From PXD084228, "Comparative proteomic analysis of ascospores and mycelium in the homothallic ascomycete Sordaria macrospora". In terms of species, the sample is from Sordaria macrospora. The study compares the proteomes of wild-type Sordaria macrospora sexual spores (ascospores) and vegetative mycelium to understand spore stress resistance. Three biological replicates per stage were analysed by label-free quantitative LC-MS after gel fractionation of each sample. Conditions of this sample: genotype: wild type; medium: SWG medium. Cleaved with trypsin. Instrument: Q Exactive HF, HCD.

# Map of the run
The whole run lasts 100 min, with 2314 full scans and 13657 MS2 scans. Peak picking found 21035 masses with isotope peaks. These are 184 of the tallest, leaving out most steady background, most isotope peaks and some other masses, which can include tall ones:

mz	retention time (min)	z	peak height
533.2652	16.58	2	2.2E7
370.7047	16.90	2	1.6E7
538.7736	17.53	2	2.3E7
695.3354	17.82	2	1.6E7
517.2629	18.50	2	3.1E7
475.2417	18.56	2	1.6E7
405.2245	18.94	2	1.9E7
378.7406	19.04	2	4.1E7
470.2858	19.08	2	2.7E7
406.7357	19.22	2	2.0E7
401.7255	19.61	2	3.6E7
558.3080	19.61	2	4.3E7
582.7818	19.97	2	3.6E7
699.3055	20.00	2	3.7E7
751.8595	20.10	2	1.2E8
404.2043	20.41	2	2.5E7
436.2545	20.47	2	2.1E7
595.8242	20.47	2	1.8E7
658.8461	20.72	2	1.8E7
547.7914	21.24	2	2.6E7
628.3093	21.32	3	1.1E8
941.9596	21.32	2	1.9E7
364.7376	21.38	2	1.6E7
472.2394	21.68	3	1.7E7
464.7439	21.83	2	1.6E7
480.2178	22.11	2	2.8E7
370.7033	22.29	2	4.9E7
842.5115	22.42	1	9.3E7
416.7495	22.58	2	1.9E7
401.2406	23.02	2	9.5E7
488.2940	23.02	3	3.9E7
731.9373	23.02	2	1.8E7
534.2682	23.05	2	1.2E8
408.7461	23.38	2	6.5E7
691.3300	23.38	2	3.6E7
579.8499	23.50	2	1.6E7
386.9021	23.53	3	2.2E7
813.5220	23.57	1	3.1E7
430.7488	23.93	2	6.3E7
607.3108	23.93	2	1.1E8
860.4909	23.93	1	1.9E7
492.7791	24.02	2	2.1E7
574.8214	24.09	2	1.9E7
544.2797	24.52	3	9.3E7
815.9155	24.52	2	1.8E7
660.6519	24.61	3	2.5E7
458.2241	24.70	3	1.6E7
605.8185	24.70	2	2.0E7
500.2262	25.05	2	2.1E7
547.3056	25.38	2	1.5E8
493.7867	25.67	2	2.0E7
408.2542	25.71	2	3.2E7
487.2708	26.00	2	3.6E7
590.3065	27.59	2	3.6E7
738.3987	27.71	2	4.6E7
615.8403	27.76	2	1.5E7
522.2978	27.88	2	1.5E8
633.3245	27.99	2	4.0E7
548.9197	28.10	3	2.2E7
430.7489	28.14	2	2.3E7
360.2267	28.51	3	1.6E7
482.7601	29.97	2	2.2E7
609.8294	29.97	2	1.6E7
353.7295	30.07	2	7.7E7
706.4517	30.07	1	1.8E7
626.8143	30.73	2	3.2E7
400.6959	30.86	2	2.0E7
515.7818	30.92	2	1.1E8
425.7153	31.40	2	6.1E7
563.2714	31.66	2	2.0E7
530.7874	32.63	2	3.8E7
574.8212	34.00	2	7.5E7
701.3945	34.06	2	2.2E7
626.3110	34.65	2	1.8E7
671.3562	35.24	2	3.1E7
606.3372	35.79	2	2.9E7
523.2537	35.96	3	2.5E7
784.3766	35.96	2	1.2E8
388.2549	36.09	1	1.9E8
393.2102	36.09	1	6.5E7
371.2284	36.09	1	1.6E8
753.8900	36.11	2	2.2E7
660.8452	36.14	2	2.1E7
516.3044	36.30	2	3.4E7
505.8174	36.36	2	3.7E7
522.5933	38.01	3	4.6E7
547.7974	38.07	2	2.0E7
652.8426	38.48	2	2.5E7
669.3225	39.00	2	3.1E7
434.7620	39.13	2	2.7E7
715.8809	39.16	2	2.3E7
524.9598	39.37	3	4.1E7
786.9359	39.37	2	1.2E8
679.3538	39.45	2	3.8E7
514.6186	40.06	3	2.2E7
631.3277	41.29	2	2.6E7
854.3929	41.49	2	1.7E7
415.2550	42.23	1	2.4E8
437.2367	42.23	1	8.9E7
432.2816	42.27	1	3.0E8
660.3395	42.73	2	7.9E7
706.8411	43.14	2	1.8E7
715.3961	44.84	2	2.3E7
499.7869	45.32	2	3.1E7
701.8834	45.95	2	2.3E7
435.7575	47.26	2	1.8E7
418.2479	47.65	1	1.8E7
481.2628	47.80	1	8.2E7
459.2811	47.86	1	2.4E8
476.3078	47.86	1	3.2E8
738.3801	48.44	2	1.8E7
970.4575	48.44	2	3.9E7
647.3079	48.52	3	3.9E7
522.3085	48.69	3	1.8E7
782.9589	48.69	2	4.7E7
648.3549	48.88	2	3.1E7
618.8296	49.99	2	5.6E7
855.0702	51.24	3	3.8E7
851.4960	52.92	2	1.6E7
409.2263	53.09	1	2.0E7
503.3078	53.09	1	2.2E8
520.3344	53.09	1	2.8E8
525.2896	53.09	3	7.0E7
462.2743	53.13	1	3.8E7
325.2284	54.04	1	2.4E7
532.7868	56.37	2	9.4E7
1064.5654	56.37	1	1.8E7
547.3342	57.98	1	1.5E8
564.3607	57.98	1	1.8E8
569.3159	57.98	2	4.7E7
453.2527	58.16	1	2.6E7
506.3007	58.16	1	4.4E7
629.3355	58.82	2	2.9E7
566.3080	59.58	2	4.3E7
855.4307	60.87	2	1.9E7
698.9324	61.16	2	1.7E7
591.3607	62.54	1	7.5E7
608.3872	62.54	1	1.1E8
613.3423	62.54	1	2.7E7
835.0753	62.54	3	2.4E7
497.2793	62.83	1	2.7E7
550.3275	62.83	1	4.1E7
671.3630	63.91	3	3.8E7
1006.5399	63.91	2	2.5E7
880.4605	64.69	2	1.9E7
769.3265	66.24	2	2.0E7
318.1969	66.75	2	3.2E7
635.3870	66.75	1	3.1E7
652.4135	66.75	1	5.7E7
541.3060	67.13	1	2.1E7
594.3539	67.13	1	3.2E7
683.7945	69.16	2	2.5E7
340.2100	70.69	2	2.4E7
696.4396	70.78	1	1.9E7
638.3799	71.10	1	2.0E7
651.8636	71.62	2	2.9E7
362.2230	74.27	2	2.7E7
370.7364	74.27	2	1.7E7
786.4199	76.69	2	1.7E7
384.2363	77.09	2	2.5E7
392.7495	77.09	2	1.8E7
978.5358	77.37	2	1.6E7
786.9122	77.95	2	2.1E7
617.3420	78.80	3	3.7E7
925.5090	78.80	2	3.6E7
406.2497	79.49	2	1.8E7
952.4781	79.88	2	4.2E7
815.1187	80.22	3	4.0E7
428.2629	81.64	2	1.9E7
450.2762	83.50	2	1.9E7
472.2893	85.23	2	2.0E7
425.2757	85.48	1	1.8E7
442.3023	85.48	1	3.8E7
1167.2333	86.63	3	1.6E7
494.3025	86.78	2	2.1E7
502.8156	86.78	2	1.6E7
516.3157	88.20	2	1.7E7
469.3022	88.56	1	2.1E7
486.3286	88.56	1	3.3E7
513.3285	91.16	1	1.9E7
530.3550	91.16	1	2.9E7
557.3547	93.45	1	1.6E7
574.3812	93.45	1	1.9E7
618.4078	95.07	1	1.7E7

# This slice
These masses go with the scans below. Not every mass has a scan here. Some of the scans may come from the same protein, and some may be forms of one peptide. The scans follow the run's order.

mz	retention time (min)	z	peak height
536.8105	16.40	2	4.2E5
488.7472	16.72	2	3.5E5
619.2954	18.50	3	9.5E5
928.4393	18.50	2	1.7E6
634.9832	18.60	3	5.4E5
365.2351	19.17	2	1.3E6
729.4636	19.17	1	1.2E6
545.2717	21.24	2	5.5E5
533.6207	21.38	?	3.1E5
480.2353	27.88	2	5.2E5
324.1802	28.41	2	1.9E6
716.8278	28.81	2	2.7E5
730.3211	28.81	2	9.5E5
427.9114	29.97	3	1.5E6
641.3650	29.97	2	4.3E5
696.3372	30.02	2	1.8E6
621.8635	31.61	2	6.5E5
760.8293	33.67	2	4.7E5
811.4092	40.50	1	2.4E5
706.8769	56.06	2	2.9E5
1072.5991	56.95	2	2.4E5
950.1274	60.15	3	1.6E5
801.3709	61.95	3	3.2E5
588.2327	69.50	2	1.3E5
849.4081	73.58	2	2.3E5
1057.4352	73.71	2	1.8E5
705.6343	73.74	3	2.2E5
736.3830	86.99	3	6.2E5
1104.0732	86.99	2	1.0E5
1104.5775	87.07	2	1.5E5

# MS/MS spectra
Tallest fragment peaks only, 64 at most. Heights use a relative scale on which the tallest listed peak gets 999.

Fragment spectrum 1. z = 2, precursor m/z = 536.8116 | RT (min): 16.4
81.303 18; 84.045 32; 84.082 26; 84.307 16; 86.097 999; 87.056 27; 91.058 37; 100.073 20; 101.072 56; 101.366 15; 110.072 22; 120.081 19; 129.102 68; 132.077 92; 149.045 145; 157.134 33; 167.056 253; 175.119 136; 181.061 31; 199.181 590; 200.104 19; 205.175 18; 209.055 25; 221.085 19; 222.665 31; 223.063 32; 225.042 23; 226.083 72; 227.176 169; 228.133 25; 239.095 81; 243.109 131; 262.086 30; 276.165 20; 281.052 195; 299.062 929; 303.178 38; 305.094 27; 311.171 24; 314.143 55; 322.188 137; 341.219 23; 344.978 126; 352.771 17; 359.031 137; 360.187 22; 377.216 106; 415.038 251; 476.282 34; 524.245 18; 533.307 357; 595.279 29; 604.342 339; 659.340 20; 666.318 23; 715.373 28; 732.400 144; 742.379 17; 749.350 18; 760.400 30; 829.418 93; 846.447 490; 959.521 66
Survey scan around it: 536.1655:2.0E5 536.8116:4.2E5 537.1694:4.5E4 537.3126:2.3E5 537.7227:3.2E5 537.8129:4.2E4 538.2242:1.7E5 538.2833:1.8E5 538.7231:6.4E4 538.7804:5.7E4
Peptide: IINQAGVTTR
Match confidence: 0.99
Protein: D-lactate dehydrogenase (cytochrome) (SMACR_00187, A0A8S9A489)
Fragment ions:
- 84.045: imm Q-17
- 86.097: imm L/I
- 87.056: imm N
- 101.072: imm Q
- 175.119: y1
- 199.181: a2
- 200.104: internal-QA
- 227.176: b2
- 228.133: internal-IN
- 243.109: internal-NQ
- 276.165: y2
- 341.219: b3
- 360.187: y3-17
- 377.216: y3
- 476.282: y4
- 533.307: y5
- 604.342: y6
- 715.373: y7-17
- 732.400: y7
- 829.418: y8-17
- 846.447: y8
- 959.521: y9

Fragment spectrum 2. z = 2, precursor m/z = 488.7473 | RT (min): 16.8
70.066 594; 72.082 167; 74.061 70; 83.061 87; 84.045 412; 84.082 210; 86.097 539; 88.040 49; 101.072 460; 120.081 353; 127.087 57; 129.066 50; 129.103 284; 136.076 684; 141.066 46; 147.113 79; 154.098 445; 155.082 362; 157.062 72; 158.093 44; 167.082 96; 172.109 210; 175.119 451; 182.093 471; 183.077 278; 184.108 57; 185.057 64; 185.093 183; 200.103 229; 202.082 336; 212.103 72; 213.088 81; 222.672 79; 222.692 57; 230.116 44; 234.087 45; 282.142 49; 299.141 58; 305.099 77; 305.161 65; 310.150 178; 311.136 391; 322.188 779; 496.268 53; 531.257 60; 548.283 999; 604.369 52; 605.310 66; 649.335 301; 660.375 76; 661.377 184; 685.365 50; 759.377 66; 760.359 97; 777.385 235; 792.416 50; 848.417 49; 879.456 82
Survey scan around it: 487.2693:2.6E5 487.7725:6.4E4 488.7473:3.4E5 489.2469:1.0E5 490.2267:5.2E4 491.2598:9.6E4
Peptide: QAQTPEFR
Match confidence: 0.99
Protein: Serine hydroxymethyltransferase (SMACR_07643, A0A8S8ZYD5)
Fragment ions:
- 70.066: imm P
- 74.061: imm T
- 84.045: imm E-18
- 101.072: a1
- 120.081: imm F
- 158.093: y1-17
- 172.109: a2
- 175.119: y1
- 182.093: b2-18
- 183.077: b2-17
- 200.103: b2
- 212.103: internal-QT-18
- 230.116: internal-QT
- 305.161: y2-17
- 310.150: b3-18
- 311.136: b3-17
- 322.188: y2
- 531.257: y4-17
- 548.283: y4
- 649.335: y5
- 759.377: y6-18
- 760.359: y6-17
- 777.385: y6

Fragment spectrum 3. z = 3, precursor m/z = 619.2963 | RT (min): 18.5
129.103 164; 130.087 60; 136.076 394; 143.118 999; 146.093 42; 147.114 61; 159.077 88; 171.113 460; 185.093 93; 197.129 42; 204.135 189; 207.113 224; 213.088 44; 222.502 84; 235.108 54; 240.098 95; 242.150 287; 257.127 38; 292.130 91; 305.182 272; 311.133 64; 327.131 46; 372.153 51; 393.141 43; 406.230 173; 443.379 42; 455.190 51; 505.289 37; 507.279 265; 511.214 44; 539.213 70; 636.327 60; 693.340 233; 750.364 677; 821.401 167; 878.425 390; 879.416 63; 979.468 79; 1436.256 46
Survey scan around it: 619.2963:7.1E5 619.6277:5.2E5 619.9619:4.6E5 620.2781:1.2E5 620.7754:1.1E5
Peptide: GIAYQQDTTGAGGETTTGK
Match confidence: 0.99
Protein: 1,3-beta-glucanosyltransferase (SMACR_05105, A0A8S8ZMX4)
Fragment ions:
- 129.103: y1-18
- 130.087: y1-17
- 136.076: imm Y
- 143.118: a2
- 147.114: y1
- 159.077: internal-TG
- 171.113: b2
- 204.135: y2
- 207.113: internal-AY-28
- 235.108: internal-AY
- 242.150: b3
- 257.127: internal-QQ
- 292.130: internal-YQ
- 305.182: y3
- 372.153: internal-QQD
- 406.230: y4
- 507.279: y5
- 636.327: y6
- 693.340: y7
- 750.364: y8
- 821.401: y9
- 878.425: y10
- 979.468: y11

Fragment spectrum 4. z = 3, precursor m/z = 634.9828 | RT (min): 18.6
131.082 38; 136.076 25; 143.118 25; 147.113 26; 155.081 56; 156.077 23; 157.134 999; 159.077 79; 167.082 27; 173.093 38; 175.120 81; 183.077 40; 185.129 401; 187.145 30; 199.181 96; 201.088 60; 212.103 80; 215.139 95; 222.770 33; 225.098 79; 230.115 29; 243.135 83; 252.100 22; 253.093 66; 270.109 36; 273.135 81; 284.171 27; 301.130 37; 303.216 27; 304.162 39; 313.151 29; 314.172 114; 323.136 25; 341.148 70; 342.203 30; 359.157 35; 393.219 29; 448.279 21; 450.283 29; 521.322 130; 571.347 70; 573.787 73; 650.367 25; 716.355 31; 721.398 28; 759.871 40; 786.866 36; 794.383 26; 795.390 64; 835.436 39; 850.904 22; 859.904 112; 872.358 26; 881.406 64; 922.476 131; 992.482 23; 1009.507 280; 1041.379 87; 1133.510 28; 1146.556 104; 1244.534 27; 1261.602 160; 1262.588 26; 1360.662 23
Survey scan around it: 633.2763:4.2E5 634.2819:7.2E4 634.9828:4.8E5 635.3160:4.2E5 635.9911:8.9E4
Peptide: ALEASAVDHSSNAEAFRK
Match confidence: 0.99
Protein: CCT-beta (SMACR_03648, A0A8S9A137)
Fragment ions:
- 131.082: internal-AS-28
- 147.113: y1
- 157.134: a2
- 159.077: internal-AS
- 173.093: internal-EA-28
- 183.077: internal-EA-18
- 185.129: b2
- 201.088: internal-EA
- 212.103: internal-ASA-18
- 215.139: internal-LE-28
- 225.098: internal-HS
- 230.115: internal-ASA
- 243.135: internal-LE
- 253.093: internal-DH
- 303.216: y2
- 314.172: b3
- 359.157: internal-EASA
- 450.283: y3
- 521.322: y4
- 573.787: y10(2+)
- 650.367: y5
- 716.355: y13(2+)
- 721.398: y6
- 759.871: y14(2+)
- 795.390: y15(2+)
- 835.436: y7
- 850.904: y16-18(2+)
- 859.904: y16(2+)
- 922.476: y8
- 992.482: y9-17
- 1009.507: y9
- 1146.556: y10
- 1261.602: y11
- 1360.662: y12

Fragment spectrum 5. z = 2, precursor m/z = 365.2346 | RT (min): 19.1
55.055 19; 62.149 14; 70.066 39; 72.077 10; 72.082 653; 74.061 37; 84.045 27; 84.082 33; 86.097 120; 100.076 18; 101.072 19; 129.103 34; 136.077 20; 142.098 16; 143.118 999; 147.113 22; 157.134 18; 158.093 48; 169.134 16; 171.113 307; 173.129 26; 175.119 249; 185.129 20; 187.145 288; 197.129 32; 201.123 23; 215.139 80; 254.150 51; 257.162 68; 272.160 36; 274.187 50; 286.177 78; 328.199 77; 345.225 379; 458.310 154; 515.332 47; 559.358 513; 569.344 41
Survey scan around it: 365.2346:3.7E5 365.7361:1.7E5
Peptide: AVTIAVR
Match confidence: 0.98
Protein: Serine hydroxymethyltransferase (SMACR_07643, A0A8S8ZYD5)
Fragment ions:
- 72.082: imm V
- 74.061: imm T
- 86.097: imm L/I
- 143.118: a2
- 157.134: internal-IA-28
- 158.093: y1-17
- 171.113: b2
- 173.129: internal-VT-28
- 175.119: y1
- 185.129: internal-IA
- 187.145: internal-TI-28
- 197.129: internal-TI-18
- 201.123: internal-VT
- 215.139: internal-TI
- 254.150: b3-18
- 257.162: y2-17
- 272.160: b3
- 274.187: y2
- 286.177: internal-TIA
- 328.199: y3-17
- 345.225: y3
- 458.310: y4
- 559.358: y5

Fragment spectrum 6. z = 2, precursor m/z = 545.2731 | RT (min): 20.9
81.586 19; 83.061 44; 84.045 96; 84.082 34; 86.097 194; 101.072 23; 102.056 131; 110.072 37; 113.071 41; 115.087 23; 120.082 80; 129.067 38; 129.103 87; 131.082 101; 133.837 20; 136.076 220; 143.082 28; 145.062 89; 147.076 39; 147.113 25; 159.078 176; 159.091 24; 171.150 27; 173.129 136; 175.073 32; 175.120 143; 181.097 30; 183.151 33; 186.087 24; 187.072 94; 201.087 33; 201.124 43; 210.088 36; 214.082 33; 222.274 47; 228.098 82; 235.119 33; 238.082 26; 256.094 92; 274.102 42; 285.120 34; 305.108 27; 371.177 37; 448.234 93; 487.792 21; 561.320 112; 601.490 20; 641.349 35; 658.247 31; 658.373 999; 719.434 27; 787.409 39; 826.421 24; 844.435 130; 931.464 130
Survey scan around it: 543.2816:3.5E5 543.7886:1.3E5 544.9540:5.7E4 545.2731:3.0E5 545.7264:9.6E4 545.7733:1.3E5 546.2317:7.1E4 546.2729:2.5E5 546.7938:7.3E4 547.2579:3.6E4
Peptide: ASSGEPLC[Carbamidomethyl]IR
Match confidence: 0.99
Protein: Histone-binding protein RBBP4-like N-terminal domain-containing protein (SMACR_06531, A0A8S8ZW92)
Fragment ions:
- 84.045: imm E-18
- 86.097: imm L/I
- 102.056: imm E
- 131.082: a2
- 145.062: internal-SG
- 147.076: internal-SS-28
- 159.078: b2
- 175.073: internal-SS
- 175.120: y1
- 187.072: internal-GE
- 228.098: b3-18
- 256.094: internal-SGE-18
- 274.102: internal-SGE
- 285.120: b4-18
- 371.177: internal-PLC[Carbamidomethyl]
- 448.234: y3
- 561.320: y4
- 641.349: y5-17
- 658.373: y5
- 787.409: y6
- 826.421: y7-18
- 844.435: y7
- 931.464: y8

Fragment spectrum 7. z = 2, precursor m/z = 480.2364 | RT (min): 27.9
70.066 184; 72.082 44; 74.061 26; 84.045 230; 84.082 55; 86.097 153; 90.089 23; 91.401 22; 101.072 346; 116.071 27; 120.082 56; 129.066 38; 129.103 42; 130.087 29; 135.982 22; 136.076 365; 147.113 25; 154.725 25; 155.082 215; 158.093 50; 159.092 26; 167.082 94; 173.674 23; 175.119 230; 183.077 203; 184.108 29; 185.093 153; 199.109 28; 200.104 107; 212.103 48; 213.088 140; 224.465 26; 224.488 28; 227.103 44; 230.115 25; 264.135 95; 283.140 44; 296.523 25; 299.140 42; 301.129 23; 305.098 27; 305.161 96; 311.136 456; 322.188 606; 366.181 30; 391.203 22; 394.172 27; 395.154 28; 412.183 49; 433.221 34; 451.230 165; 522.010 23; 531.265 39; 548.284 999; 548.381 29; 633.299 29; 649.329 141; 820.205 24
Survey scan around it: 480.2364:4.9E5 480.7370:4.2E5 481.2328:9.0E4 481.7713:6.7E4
Against scan 2, the neutral mass is about 17.02 Da lighter. The peaks in common include scan 2's y1, y2, y4 and y5. Moved by the same mass: that scan's b2 to 183.077.
Peptide: [Gln->pyro-Glu]-QAQTPEFR
Match confidence: 0.99
Protein: Serine hydroxymethyltransferase (SMACR_07643, A0A8S8ZYD5)
Fragment ions:
- 70.066: imm P
- 74.061: imm T
- 84.045: a1
- 101.072: imm Q
- 120.082: imm F
- 155.082: a2
- 158.093: y1-17
- 175.119: y1
- 183.077: b2
- 199.109: internal-TP
- 200.104: internal-AQ
- 212.103: internal-QT-18
- 227.103: internal-PE
- 230.115: internal-QT
- 283.140: a3
- 305.161: y2-17
- 311.136: b3
- 322.188: y2
- 394.172: b4-18
- 395.154: b4-17
- 412.183: b4
- 433.221: y3-18
- 451.230: y3
- 548.284: y4
- 649.329: y5

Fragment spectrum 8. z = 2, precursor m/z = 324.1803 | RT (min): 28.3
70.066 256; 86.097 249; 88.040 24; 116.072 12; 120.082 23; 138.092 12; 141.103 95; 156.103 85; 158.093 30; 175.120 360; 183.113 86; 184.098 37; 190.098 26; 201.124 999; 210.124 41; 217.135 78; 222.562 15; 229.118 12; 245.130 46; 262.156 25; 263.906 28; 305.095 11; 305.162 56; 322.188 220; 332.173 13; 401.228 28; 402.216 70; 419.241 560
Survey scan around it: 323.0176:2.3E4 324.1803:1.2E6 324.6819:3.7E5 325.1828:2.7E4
Peptide: unassigned

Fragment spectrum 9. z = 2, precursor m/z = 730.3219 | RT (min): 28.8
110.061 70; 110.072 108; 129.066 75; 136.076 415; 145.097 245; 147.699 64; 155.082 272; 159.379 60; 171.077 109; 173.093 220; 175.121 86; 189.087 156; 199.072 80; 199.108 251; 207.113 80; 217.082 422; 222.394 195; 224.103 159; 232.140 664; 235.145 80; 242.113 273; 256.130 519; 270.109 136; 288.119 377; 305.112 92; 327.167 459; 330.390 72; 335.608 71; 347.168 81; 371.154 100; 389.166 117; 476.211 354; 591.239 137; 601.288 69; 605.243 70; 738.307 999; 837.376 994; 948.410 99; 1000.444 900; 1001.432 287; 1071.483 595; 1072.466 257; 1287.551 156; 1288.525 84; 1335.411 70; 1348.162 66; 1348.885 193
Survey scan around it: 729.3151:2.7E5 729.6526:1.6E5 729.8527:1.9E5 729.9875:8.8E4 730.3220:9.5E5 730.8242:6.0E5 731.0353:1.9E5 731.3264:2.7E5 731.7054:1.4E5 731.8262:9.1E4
Peptide: ATSEAYVFDEDGR
Match confidence: 0.99
Protein: Phenylacetyl-CoA ligase (SMACR_01356, A0A8S8ZUW7)
Fragment ions:
- 136.076: imm Y
- 145.097: a2
- 155.082: b2-18
- 171.077: internal-TS-18
- 173.093: b2
- 175.121: y1
- 189.087: internal-TS
- 199.072: internal-SE-18
- 217.082: internal-SE
- 232.140: y2
- 242.113: b3-18
- 270.109: internal-SEA-18
- 288.119: internal-SEA
- 347.168: y3
- 371.154: b4-18
- 389.166: b4
- 476.211: y4
- 591.239: y5
- 738.307: y6
- 837.376: y7
- 1000.444: y8
- 1071.483: y9
- 1287.551: y11

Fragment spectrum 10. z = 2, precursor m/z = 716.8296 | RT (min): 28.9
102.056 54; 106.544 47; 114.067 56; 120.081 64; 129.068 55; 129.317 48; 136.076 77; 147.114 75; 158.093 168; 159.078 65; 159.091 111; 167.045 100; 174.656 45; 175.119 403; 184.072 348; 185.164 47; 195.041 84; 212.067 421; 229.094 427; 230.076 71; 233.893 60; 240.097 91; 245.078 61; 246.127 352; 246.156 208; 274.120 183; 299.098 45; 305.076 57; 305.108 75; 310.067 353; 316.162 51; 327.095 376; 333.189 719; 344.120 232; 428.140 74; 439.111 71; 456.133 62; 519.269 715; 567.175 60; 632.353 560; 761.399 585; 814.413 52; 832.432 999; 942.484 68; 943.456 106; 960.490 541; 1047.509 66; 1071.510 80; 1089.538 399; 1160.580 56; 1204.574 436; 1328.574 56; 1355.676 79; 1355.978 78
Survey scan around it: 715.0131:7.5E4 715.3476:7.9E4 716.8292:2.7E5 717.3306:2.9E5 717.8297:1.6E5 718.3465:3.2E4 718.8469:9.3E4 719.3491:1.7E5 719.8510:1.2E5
Peptide: NNDEQAELWSAR
Match confidence: 0.99
Protein: D-lactate dehydrogenase (cytochrome) (SMACR_00187, A0A8S9A489)
Fragment ions:
- 102.056: imm E
- 158.093: y1-17
- 159.078: internal-SA
- 159.091: imm W
- 175.119: y1
- 212.067: b2-17
- 229.094: b2
- 230.076: internal-ND
- 245.078: internal-DE
- 246.156: y2
- 274.120: internal-WS
- 316.162: y3-17
- 327.095: b3-17
- 333.189: y3
- 344.120: b3
- 456.133: b4-17
- 519.269: y4
- 632.353: y5
- 761.399: y6
- 814.413: y7-18
- 832.432: y7
- 942.484: y8-18
- 943.456: y8-17
- 960.490: y8
- 1089.538: y9
- 1204.574: y10

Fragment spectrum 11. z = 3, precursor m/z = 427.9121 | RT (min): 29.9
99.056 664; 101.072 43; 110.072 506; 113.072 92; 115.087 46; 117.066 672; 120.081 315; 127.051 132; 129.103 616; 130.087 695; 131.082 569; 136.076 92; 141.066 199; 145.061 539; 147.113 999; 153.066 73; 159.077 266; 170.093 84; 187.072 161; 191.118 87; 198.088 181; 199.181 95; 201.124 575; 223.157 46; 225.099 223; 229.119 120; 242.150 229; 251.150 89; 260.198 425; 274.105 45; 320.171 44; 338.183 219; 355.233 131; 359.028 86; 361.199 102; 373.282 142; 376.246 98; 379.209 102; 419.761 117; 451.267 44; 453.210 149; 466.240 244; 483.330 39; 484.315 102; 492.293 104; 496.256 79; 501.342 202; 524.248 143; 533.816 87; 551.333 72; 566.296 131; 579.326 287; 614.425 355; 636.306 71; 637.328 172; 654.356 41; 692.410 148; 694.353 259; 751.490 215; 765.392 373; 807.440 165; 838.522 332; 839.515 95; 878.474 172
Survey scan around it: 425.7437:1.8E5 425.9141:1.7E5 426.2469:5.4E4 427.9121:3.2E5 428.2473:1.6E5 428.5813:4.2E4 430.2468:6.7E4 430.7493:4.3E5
Peptide: GSADLSHIQIIK
Match confidence: 0.99
Protein: CCT-beta (SMACR_03648, A0A8S9A137)
Fragment ions:
- 101.072: imm Q
- 110.072: imm H
- 117.066: a2
- 127.051: b2-18
- 129.103: y1-18
- 130.087: y1-17
- 131.082: internal-SA-28
- 141.066: internal-SA-18
- 145.061: b2
- 147.113: y1
- 159.077: internal-SA
- 187.072: internal-AD
- 198.088: b3-18
- 201.124: internal-LS
- 223.157: internal-HI-28
- 225.099: internal-SH
- 229.119: internal-DL
- 242.150: internal-IQ
- 251.150: internal-HI
- 260.198: y2
- 274.105: internal-SAD
- 320.171: internal-LSH-18
- 338.183: internal-LSH
- 355.233: internal-IQI
- 373.282: y3
- 376.246: y6(2+)
- 379.209: internal-HIQ
- 419.761: y7(2+)
- 451.267: internal-LSHI
- 453.210: internal-DLSH
- 466.240: internal-SHIQ
- 483.330: y4-18
- 484.315: y4-17
- 492.293: internal-HIQI
- 501.342: y4
- 533.816: y9(2+)
- 614.425: y5
- 751.490: y6
- 838.522: y7

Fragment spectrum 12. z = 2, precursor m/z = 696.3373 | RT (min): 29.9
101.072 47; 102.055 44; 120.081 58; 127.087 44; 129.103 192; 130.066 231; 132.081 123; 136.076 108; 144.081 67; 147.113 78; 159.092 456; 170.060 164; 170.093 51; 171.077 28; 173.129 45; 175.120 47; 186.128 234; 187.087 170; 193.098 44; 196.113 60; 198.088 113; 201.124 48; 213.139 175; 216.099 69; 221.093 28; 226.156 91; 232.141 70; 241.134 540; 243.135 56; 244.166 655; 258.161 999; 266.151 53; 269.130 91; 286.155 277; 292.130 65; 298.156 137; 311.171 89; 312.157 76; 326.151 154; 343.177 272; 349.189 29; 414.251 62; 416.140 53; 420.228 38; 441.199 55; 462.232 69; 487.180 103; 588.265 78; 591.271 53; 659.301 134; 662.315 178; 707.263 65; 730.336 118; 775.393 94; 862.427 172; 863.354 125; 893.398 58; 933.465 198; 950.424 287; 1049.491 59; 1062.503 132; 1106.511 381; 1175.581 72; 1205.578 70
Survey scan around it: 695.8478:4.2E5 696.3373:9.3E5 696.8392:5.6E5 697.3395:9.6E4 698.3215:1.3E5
Peptide: WVGVGYAANDDPK
Match confidence: 0.99
Protein: 1,3-beta-glucanosyltransferase (SMACR_05105, A0A8S8ZMX4)
Fragment ions:
- 129.103: y1-18
- 136.076: imm Y
- 147.113: y1
- 159.092: imm W
- 193.098: internal-GY-28
- 221.093: internal-GY
- 226.156: y2-18
- 244.166: y2
- 258.161: a2
- 286.155: b2
- 292.130: internal-GYA
- 343.177: b3
- 416.140: internal-ANDD
- 588.265: y5
- 659.301: y6
- 730.336: y7
- 893.398: y8
- 950.424: y9
- 1049.491: y10
- 1106.511: y11
- 1205.578: y12

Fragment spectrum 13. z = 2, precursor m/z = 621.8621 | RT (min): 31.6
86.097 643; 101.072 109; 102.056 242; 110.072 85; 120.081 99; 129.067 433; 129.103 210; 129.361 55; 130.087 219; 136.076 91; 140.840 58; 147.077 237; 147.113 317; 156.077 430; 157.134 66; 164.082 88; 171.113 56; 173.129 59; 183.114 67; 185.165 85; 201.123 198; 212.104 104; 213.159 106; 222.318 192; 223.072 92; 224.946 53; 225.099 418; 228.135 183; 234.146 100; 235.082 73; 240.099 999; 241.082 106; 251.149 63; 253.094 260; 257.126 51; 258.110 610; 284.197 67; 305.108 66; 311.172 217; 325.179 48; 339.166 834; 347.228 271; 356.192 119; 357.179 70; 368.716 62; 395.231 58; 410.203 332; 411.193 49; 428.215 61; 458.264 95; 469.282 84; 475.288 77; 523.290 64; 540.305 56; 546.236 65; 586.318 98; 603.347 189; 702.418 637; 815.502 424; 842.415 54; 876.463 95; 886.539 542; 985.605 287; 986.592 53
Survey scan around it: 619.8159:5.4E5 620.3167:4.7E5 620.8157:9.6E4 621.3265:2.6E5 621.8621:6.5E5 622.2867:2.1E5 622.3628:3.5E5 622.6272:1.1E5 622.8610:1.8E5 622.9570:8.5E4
Peptide: EQVAIVQQLSK
Match confidence: 0.99
Protein: D-lactate dehydrogenase (cytochrome) (SMACR_00187, A0A8S9A489)
Fragment ions:
- 86.097: imm L/I
- 101.072: imm Q
- 102.056: a1
- 129.103: y1-18
- 130.087: y1-17
- 147.113: y1
- 171.113: internal-VA
- 173.129: internal-LS-28
- 183.114: internal-LS-18
- 185.165: internal-IV-28
- 201.123: internal-LS
- 213.159: internal-IV
- 228.135: internal-QV
- 234.146: y2
- 240.099: b2-18
- 241.082: b2-17
- 257.126: internal-QQ
- 258.110: b2
- 284.197: internal-VAI
- 339.166: b3-18
- 347.228: y3
- 356.192: internal-VQQ
- 357.179: b3
- 410.203: b4-18
- 411.193: b4-17
- 428.215: b4
- 458.264: y4-17
- 475.288: y4
- 523.290: b5-18
- 586.318: y5-17
- 603.347: y5
- 702.418: y6
- 815.502: y7
- 886.539: y8
- 985.605: y9

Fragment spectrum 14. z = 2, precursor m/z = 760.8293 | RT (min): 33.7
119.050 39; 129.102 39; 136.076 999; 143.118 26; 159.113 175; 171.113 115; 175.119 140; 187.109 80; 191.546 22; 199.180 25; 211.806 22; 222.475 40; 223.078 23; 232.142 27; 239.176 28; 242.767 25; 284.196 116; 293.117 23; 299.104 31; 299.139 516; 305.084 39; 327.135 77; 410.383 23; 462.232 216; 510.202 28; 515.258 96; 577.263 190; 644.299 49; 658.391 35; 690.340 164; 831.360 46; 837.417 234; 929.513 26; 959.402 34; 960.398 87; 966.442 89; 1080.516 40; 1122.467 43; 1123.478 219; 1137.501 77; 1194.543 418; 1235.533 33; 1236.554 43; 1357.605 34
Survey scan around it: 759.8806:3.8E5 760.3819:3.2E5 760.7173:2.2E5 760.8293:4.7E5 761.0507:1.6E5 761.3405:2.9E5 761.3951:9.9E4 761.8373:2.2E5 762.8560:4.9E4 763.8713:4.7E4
Peptide: YYGGNEFIDASER
Match confidence: 0.90
Protein: Serine hydroxymethyltransferase (SMACR_07643, A0A8S8ZYD5)
Fragment ions:
- 136.076: imm Y
- 175.119: y1
- 299.139: a2
- 327.135: b2
- 462.232: y4
- 577.263: y5
- 690.340: y6
- 837.417: y7
- 966.442: y8
- 1080.516: y9
- 1137.501: y10
- 1194.543: y11
- 1357.605: y12

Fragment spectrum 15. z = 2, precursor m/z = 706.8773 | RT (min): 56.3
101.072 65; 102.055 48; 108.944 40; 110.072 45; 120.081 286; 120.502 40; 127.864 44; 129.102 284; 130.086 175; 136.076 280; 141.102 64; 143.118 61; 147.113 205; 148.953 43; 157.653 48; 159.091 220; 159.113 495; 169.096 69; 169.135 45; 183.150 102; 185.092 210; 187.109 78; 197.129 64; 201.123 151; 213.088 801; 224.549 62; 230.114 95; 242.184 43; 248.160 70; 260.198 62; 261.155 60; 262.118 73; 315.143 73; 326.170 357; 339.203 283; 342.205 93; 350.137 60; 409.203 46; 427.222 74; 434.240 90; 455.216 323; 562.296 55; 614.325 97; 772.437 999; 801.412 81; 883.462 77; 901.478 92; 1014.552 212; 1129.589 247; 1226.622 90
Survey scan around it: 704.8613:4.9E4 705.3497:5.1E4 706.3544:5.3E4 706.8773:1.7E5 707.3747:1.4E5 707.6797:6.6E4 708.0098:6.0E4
Peptide: SVPDLEPLQWTK
Match confidence: 0.99
Protein: Phenylacetyl-CoA ligase (SMACR_01356, A0A8S8ZUW7)
Fragment ions:
- 101.072: imm Q
- 102.055: imm E
- 129.102: y1-18
- 130.086: y1-17
- 147.113: y1
- 159.091: imm W
- 159.113: a2
- 169.096: b2-18
- 169.135: internal-VP-28
- 185.092: internal-PD-28
- 187.109: b2
- 197.129: internal-VP
- 213.088: internal-PD
- 248.160: y2
- 315.143: internal-QW
- 326.170: internal-PDL
- 339.203: internal-PLQ
- 434.240: y3
- 455.216: internal-PDLE
- 562.296: y4
- 772.437: y6
- 883.462: y7-18
- 901.478: y7
- 1014.552: y8
- 1129.589: y9

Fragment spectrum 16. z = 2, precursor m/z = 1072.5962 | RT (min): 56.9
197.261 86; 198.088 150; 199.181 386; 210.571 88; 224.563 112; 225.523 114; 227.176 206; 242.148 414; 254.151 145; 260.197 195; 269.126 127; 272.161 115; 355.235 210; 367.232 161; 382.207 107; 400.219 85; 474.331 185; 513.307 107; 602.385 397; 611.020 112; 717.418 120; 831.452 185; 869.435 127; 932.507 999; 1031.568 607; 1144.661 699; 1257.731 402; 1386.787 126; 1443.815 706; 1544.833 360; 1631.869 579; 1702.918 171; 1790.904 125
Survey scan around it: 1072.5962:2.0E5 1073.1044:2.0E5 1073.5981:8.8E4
Peptide: ILQSASTGEILVTNDGATILK
Match confidence: 0.99
Protein: CCT-beta (SMACR_03648, A0A8S9A137)
Fragment ions:
- 199.181: a2
- 227.176: b2
- 242.148: internal-LQ
- 260.197: y2
- 355.235: b3
- 400.219: internal-LQSA
- 474.331: y4
- 513.307: b5
- 602.385: y6
- 717.418: y7
- 831.452: y8
- 869.435: b9-18
- 932.507: y9
- 1031.568: y10
- 1144.661: y11
- 1257.731: y12
- 1386.787: y13
- 1443.815: y14
- 1544.833: y15
- 1631.869: y16
- 1702.918: y17

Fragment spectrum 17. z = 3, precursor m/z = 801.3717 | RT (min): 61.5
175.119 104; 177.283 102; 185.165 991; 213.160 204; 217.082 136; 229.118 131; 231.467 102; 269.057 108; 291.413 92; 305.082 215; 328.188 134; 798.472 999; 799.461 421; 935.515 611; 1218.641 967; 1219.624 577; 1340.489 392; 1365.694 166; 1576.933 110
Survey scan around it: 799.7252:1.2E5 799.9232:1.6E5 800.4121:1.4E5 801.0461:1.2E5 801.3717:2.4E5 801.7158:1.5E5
Peptide: unknown

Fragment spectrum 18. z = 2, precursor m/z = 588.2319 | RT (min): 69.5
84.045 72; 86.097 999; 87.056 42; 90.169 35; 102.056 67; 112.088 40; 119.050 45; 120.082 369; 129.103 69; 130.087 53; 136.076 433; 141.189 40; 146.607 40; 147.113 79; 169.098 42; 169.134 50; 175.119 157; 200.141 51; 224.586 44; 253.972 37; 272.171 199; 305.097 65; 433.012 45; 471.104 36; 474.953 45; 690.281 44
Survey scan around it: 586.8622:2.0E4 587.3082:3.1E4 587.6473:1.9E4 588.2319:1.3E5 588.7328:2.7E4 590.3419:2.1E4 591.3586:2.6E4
Peptide: unidentified

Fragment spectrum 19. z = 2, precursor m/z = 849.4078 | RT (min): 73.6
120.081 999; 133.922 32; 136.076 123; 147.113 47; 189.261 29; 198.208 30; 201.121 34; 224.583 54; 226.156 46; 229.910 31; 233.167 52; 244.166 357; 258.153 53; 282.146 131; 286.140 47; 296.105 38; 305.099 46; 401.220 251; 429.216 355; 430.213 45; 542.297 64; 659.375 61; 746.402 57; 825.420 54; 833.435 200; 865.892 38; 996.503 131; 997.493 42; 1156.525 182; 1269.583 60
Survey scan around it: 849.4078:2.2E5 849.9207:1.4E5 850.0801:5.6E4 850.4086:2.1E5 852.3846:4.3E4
Peptide: [Gln->pyro-Glu]-QVAFLC[Carbamidomethyl]YSSGTSGLPK
Match confidence: 0.90
Protein: Phenylacetyl-CoA ligase (SMACR_01356, A0A8S8ZUW7)
Fragment ions:
- 120.081: imm F
- 136.076: imm Y
- 147.113: y1
- 226.156: y2-18
- 244.166: y2
- 282.146: b3
- 401.220: a4
- 429.216: b4
- 542.297: b5
- 659.375: y7
- 746.402: y8
- 833.435: y9
- 996.503: y10
- 1156.525: y11

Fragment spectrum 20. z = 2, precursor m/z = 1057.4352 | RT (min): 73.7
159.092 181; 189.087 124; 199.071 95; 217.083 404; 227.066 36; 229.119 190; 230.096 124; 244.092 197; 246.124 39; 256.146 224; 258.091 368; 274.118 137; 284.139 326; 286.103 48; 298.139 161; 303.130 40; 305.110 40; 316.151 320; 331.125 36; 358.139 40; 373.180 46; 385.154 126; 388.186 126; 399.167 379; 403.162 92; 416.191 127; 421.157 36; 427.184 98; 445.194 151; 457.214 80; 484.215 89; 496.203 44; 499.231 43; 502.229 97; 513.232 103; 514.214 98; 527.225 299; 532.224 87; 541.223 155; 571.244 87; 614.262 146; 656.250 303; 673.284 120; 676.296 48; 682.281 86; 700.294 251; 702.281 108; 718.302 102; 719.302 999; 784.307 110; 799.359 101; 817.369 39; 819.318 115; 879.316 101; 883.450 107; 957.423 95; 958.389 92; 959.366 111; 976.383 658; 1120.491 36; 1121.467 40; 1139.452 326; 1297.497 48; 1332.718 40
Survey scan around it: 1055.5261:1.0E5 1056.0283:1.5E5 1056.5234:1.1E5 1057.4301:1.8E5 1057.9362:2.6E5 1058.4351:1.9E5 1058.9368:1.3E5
Peptide: SEVESWVGTYPC[Carbamidomethyl]PWDQSS
Match confidence: 0.90
Protein: Serine hydroxymethyltransferase (SMACR_07643, A0A8S8ZYD5)
Fragment ions:
- 159.092: imm W
- 189.087: a2
- 199.071: b2-18
- 217.083: b2
- 229.119: internal-EV
- 230.096: internal-PC[Carbamidomethyl]-28
- 244.092: internal-DQ
- 246.124: internal-SW-28
- 256.146: internal-PW-28
- 258.091: internal-PC[Carbamidomethyl]
- 274.118: internal-SW
- 284.139: internal-PW
- 298.139: b3-18
- 303.130: y3-18
- 316.151: b3
- 331.125: internal-DQS
- 385.154: internal-ESW-18
- 399.167: internal-PWD
- 403.162: internal-ESW
- 421.157: internal-YPC[Carbamidomethyl]
- 427.184: b4-18
- 445.194: b4
- 502.229: internal-VESW
- 514.214: b5-18
- 527.225: internal-PWDQ
- 532.224: b5
- 541.223: internal-PC[Carbamidomethyl]PW
- 656.250: internal-PC[Carbamidomethyl]PWD
- 700.294: b6-18
- 702.281: y6-17
- 718.302: b6
- 719.302: y6
- 784.307: internal-PC[Carbamidomethyl]PWDQ
- 799.359: b7-18
- 817.369: b7
- 879.316: y7
- 957.423: b9-18
- 958.389: y8-18
- 959.366: y8-17
- 976.383: y8
- 1120.491: b10-18
- 1139.452: y9
- 1297.497: y11

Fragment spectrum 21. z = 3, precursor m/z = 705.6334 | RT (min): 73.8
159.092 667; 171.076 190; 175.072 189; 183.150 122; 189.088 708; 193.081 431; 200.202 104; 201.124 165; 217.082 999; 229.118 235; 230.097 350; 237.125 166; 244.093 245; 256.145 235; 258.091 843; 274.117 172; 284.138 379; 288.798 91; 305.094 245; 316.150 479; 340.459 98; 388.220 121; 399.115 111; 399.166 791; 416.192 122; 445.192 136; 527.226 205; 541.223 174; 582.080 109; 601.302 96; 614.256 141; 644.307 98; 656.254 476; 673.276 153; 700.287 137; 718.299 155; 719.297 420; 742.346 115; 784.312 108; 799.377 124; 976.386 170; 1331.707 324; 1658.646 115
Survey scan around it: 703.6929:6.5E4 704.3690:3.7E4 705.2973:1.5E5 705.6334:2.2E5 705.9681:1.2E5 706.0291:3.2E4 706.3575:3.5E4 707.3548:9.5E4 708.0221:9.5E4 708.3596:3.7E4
Peptide: SEVESWVGTYPC[Carbamidomethyl]PWDQSS at M+1
Match confidence: 0.90
Protein: Serine hydroxymethyltransferase (SMACR_07643, A0A8S8ZYD5)
Fragment ions:
- 159.092: imm W
- 175.072: y2-18
- 189.088: a2
- 193.081: y2
- 201.124: internal-EV-28
- 217.082: b2
- 229.118: internal-EV
- 230.097: internal-PC[Carbamidomethyl]-28
- 244.093: internal-DQ
- 256.145: internal-PW-28
- 258.091: internal-PC[Carbamidomethyl]
- 274.117: internal-SW
- 284.138: internal-PW
- 316.150: b3
- 399.166: internal-PWD
- 445.192: b4
- 527.226: internal-PWDQ
- 541.223: internal-PC[Carbamidomethyl]PW
- 614.256: internal-PWDQS
- 700.287: b6-18
- 718.299: b6
- 719.297: y6
- 784.312: internal-PC[Carbamidomethyl]PWDQ
- 976.386: y8

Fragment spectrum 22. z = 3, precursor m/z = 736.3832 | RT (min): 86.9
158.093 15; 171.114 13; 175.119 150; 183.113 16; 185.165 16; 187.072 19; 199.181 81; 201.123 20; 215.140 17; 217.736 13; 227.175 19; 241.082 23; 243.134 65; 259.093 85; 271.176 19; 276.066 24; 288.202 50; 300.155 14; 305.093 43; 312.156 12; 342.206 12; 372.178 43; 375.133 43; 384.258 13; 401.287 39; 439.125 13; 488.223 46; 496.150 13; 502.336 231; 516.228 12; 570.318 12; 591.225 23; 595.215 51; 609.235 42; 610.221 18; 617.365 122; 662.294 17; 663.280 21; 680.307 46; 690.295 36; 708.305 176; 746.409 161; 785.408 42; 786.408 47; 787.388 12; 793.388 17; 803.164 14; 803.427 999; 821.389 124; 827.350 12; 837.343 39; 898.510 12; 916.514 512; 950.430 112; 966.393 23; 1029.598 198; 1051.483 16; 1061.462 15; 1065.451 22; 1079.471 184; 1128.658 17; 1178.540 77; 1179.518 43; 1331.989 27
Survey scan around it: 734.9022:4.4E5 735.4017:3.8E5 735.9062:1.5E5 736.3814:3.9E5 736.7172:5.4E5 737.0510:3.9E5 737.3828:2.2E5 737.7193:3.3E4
Peptide: LGYC[Carbamidomethyl]DVIEEVIIGEDTLIR
Match confidence: 0.99
Protein: CCT-beta (SMACR_03648, A0A8S9A137)
Fragment ions:
- 158.093: y1-17
- 171.114: b2
- 175.119: y1
- 187.072: internal-GE
- 199.181: internal-II-28
- 215.140: internal-TL
- 227.175: internal-II
- 241.082: internal-EE-18
- 243.134: internal-IE
- 259.093: internal-EE
- 271.176: y2-17
- 276.066: internal-C[Carbamidomethyl]D
- 288.202: y2
- 300.155: internal-IGE
- 342.206: internal-VIE
- 372.178: internal-IEE
- 375.133: internal-C[Carbamidomethyl]DV
- 384.258: y3-17
- 401.287: y3
- 496.150: internal-GYC[Carbamidomethyl]D
- 502.336: y4
- 591.225: b5-18
- 609.235: b5
- 617.365: y5
- 680.307: a6
- 690.295: b6-18
- 708.305: b6
- 746.409: y6
- 785.408: y7-18
- 786.408: y7-17
- 793.388: a7
- 803.427: y7
- 821.389: b7
- 898.510: y8-18
- 916.514: y8
- 950.430: b8
- 1029.598: y9
- 1051.483: a9
- 1061.462: b9-18
- 1079.471: b9
- 1128.658: y10
- 1178.540: b10

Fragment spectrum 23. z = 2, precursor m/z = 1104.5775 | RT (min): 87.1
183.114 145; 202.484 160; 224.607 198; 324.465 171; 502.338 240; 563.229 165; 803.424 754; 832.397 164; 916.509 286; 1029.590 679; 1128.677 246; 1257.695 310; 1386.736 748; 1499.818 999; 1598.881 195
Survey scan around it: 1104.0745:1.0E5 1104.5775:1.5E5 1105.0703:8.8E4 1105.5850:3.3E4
Peptide: LGYC[Carbamidomethyl]DVIEEVIIGEDTLIR at M+1
Match confidence: 0.99
Protein: CCT-beta (SMACR_03648, A0A8S9A137)
Fragment ions:
- 502.338: y4
- 803.424: y7
- 916.509: y8
- 1029.590: y9
- 1128.677: y10
- 1257.695: y11
- 1386.736: y12
- 1499.818: y13
- 1598.881: y14

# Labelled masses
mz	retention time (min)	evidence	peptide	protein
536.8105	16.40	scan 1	IINQAGVTTR	D-lactate dehydrogenase (cytochrome) (A0A8S9A489)
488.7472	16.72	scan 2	QAQTPEFR	Serine hydroxymethyltransferase (A0A8S8ZYD5)
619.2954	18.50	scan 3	GIAYQQDTTGAGGETTTGK	1,3-beta-glucanosyltransferase (A0A8S8ZMX4)
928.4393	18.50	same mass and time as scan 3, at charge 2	GIAYQQDTTGAGGETTTGK	1,3-beta-glucanosyltransferase (A0A8S8ZMX4)
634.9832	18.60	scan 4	ALEASAVDHSSNAEAFRK	CCT-beta (A0A8S9A137)
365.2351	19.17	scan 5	AVTIAVR	Serine hydroxymethyltransferase (A0A8S8ZYD5)
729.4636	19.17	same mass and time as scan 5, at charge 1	AVTIAVR	Serine hydroxymethyltransferase (A0A8S8ZYD5)
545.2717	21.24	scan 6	ASSGEPLC[Carbamidomethyl]IR	Histone-binding protein RBBP4-like N-terminal domain-containing protein (A0A8S8ZW92)
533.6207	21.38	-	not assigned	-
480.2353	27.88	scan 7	[Gln->pyro-Glu]-QAQTPEFR	Serine hydroxymethyltransferase (A0A8S8ZYD5)
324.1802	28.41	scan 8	not assigned	-
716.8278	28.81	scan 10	NNDEQAELWSAR	D-lactate dehydrogenase (cytochrome) (A0A8S9A489)
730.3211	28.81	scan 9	ATSEAYVFDEDGR	Phenylacetyl-CoA ligase (A0A8S8ZUW7)
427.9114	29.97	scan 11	GSADLSHIQIIK	CCT-beta (A0A8S9A137)
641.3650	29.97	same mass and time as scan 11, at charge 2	GSADLSHIQIIK	CCT-beta (A0A8S9A137)
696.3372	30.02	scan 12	WVGVGYAANDDPK	1,3-beta-glucanosyltransferase (A0A8S8ZMX4)
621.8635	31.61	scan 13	EQVAIVQQLSK	D-lactate dehydrogenase (cytochrome) (A0A8S9A489)
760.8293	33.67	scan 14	YYGGNEFIDASER	Serine hydroxymethyltransferase (A0A8S8ZYD5)
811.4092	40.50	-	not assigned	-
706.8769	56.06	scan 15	SVPDLEPLQWTK	Phenylacetyl-CoA ligase (A0A8S8ZUW7)
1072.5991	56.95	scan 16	ILQSASTGEILVTNDGATILK	CCT-beta (A0A8S9A137)
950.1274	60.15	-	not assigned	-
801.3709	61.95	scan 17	not assigned	-
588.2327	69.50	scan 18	not assigned	-
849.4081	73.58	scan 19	[Gln->pyro-Glu]-QVAFLC[Carbamidomethyl]YSSGTSGLPK	Phenylacetyl-CoA ligase (A0A8S8ZUW7)
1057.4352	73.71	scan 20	SEVESWVGTYPC[Carbamidomethyl]PWDQSS	Serine hydroxymethyltransferase (A0A8S8ZYD5)
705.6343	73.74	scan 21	SEVESWVGTYPC[Carbamidomethyl]PWDQSS at M+1	Serine hydroxymethyltransferase (A0A8S8ZYD5)
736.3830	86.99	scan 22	LGYC[Carbamidomethyl]DVIEEVIIGEDTLIR	CCT-beta (A0A8S9A137)
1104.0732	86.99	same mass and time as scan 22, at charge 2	LGYC[Carbamidomethyl]DVIEEVIIGEDTLIR	CCT-beta (A0A8S9A137)
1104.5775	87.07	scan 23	LGYC[Carbamidomethyl]DVIEEVIIGEDTLIR at M+1	CCT-beta (A0A8S9A137)

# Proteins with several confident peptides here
- Scans 1, 10 and 13: 3 peptides of D-lactate dehydrogenase (cytochrome) (SMACR_00187, A0A8S9A489). These scans cover residues 384-393, 414-424 and 436-447 of its 595 residues.
- Scans 2, 5, 7, 14, 20 and 21: 4 peptides of Serine hydroxymethyltransferase (SMACR_07643, A0A8S8ZYD5). These scans cover residues 134-146, 369-376, 485-491 and 533-550 of its 550 residues.
- Scans 3 and 12: 2 peptides of 1,3-beta-glucanosyltransferase (SMACR_05105, A0A8S8ZMX4). These scans cover residues 44-62 and 192-204 of its 541 residues.
- Scans 4, 11, 16, 22 and 23: 4 peptides of CCT-beta (SMACR_03648, A0A8S9A137). These scans cover residues 4-24, 92-109, 144-155 and 295-313 of its 485 residues.
- Scans 9, 15 and 19: 3 peptides of Phenylacetyl-CoA ligase (SMACR_01356, A0A8S8ZUW7). These scans cover residues 184-195, 201-216 and 422-434 of its 577 residues.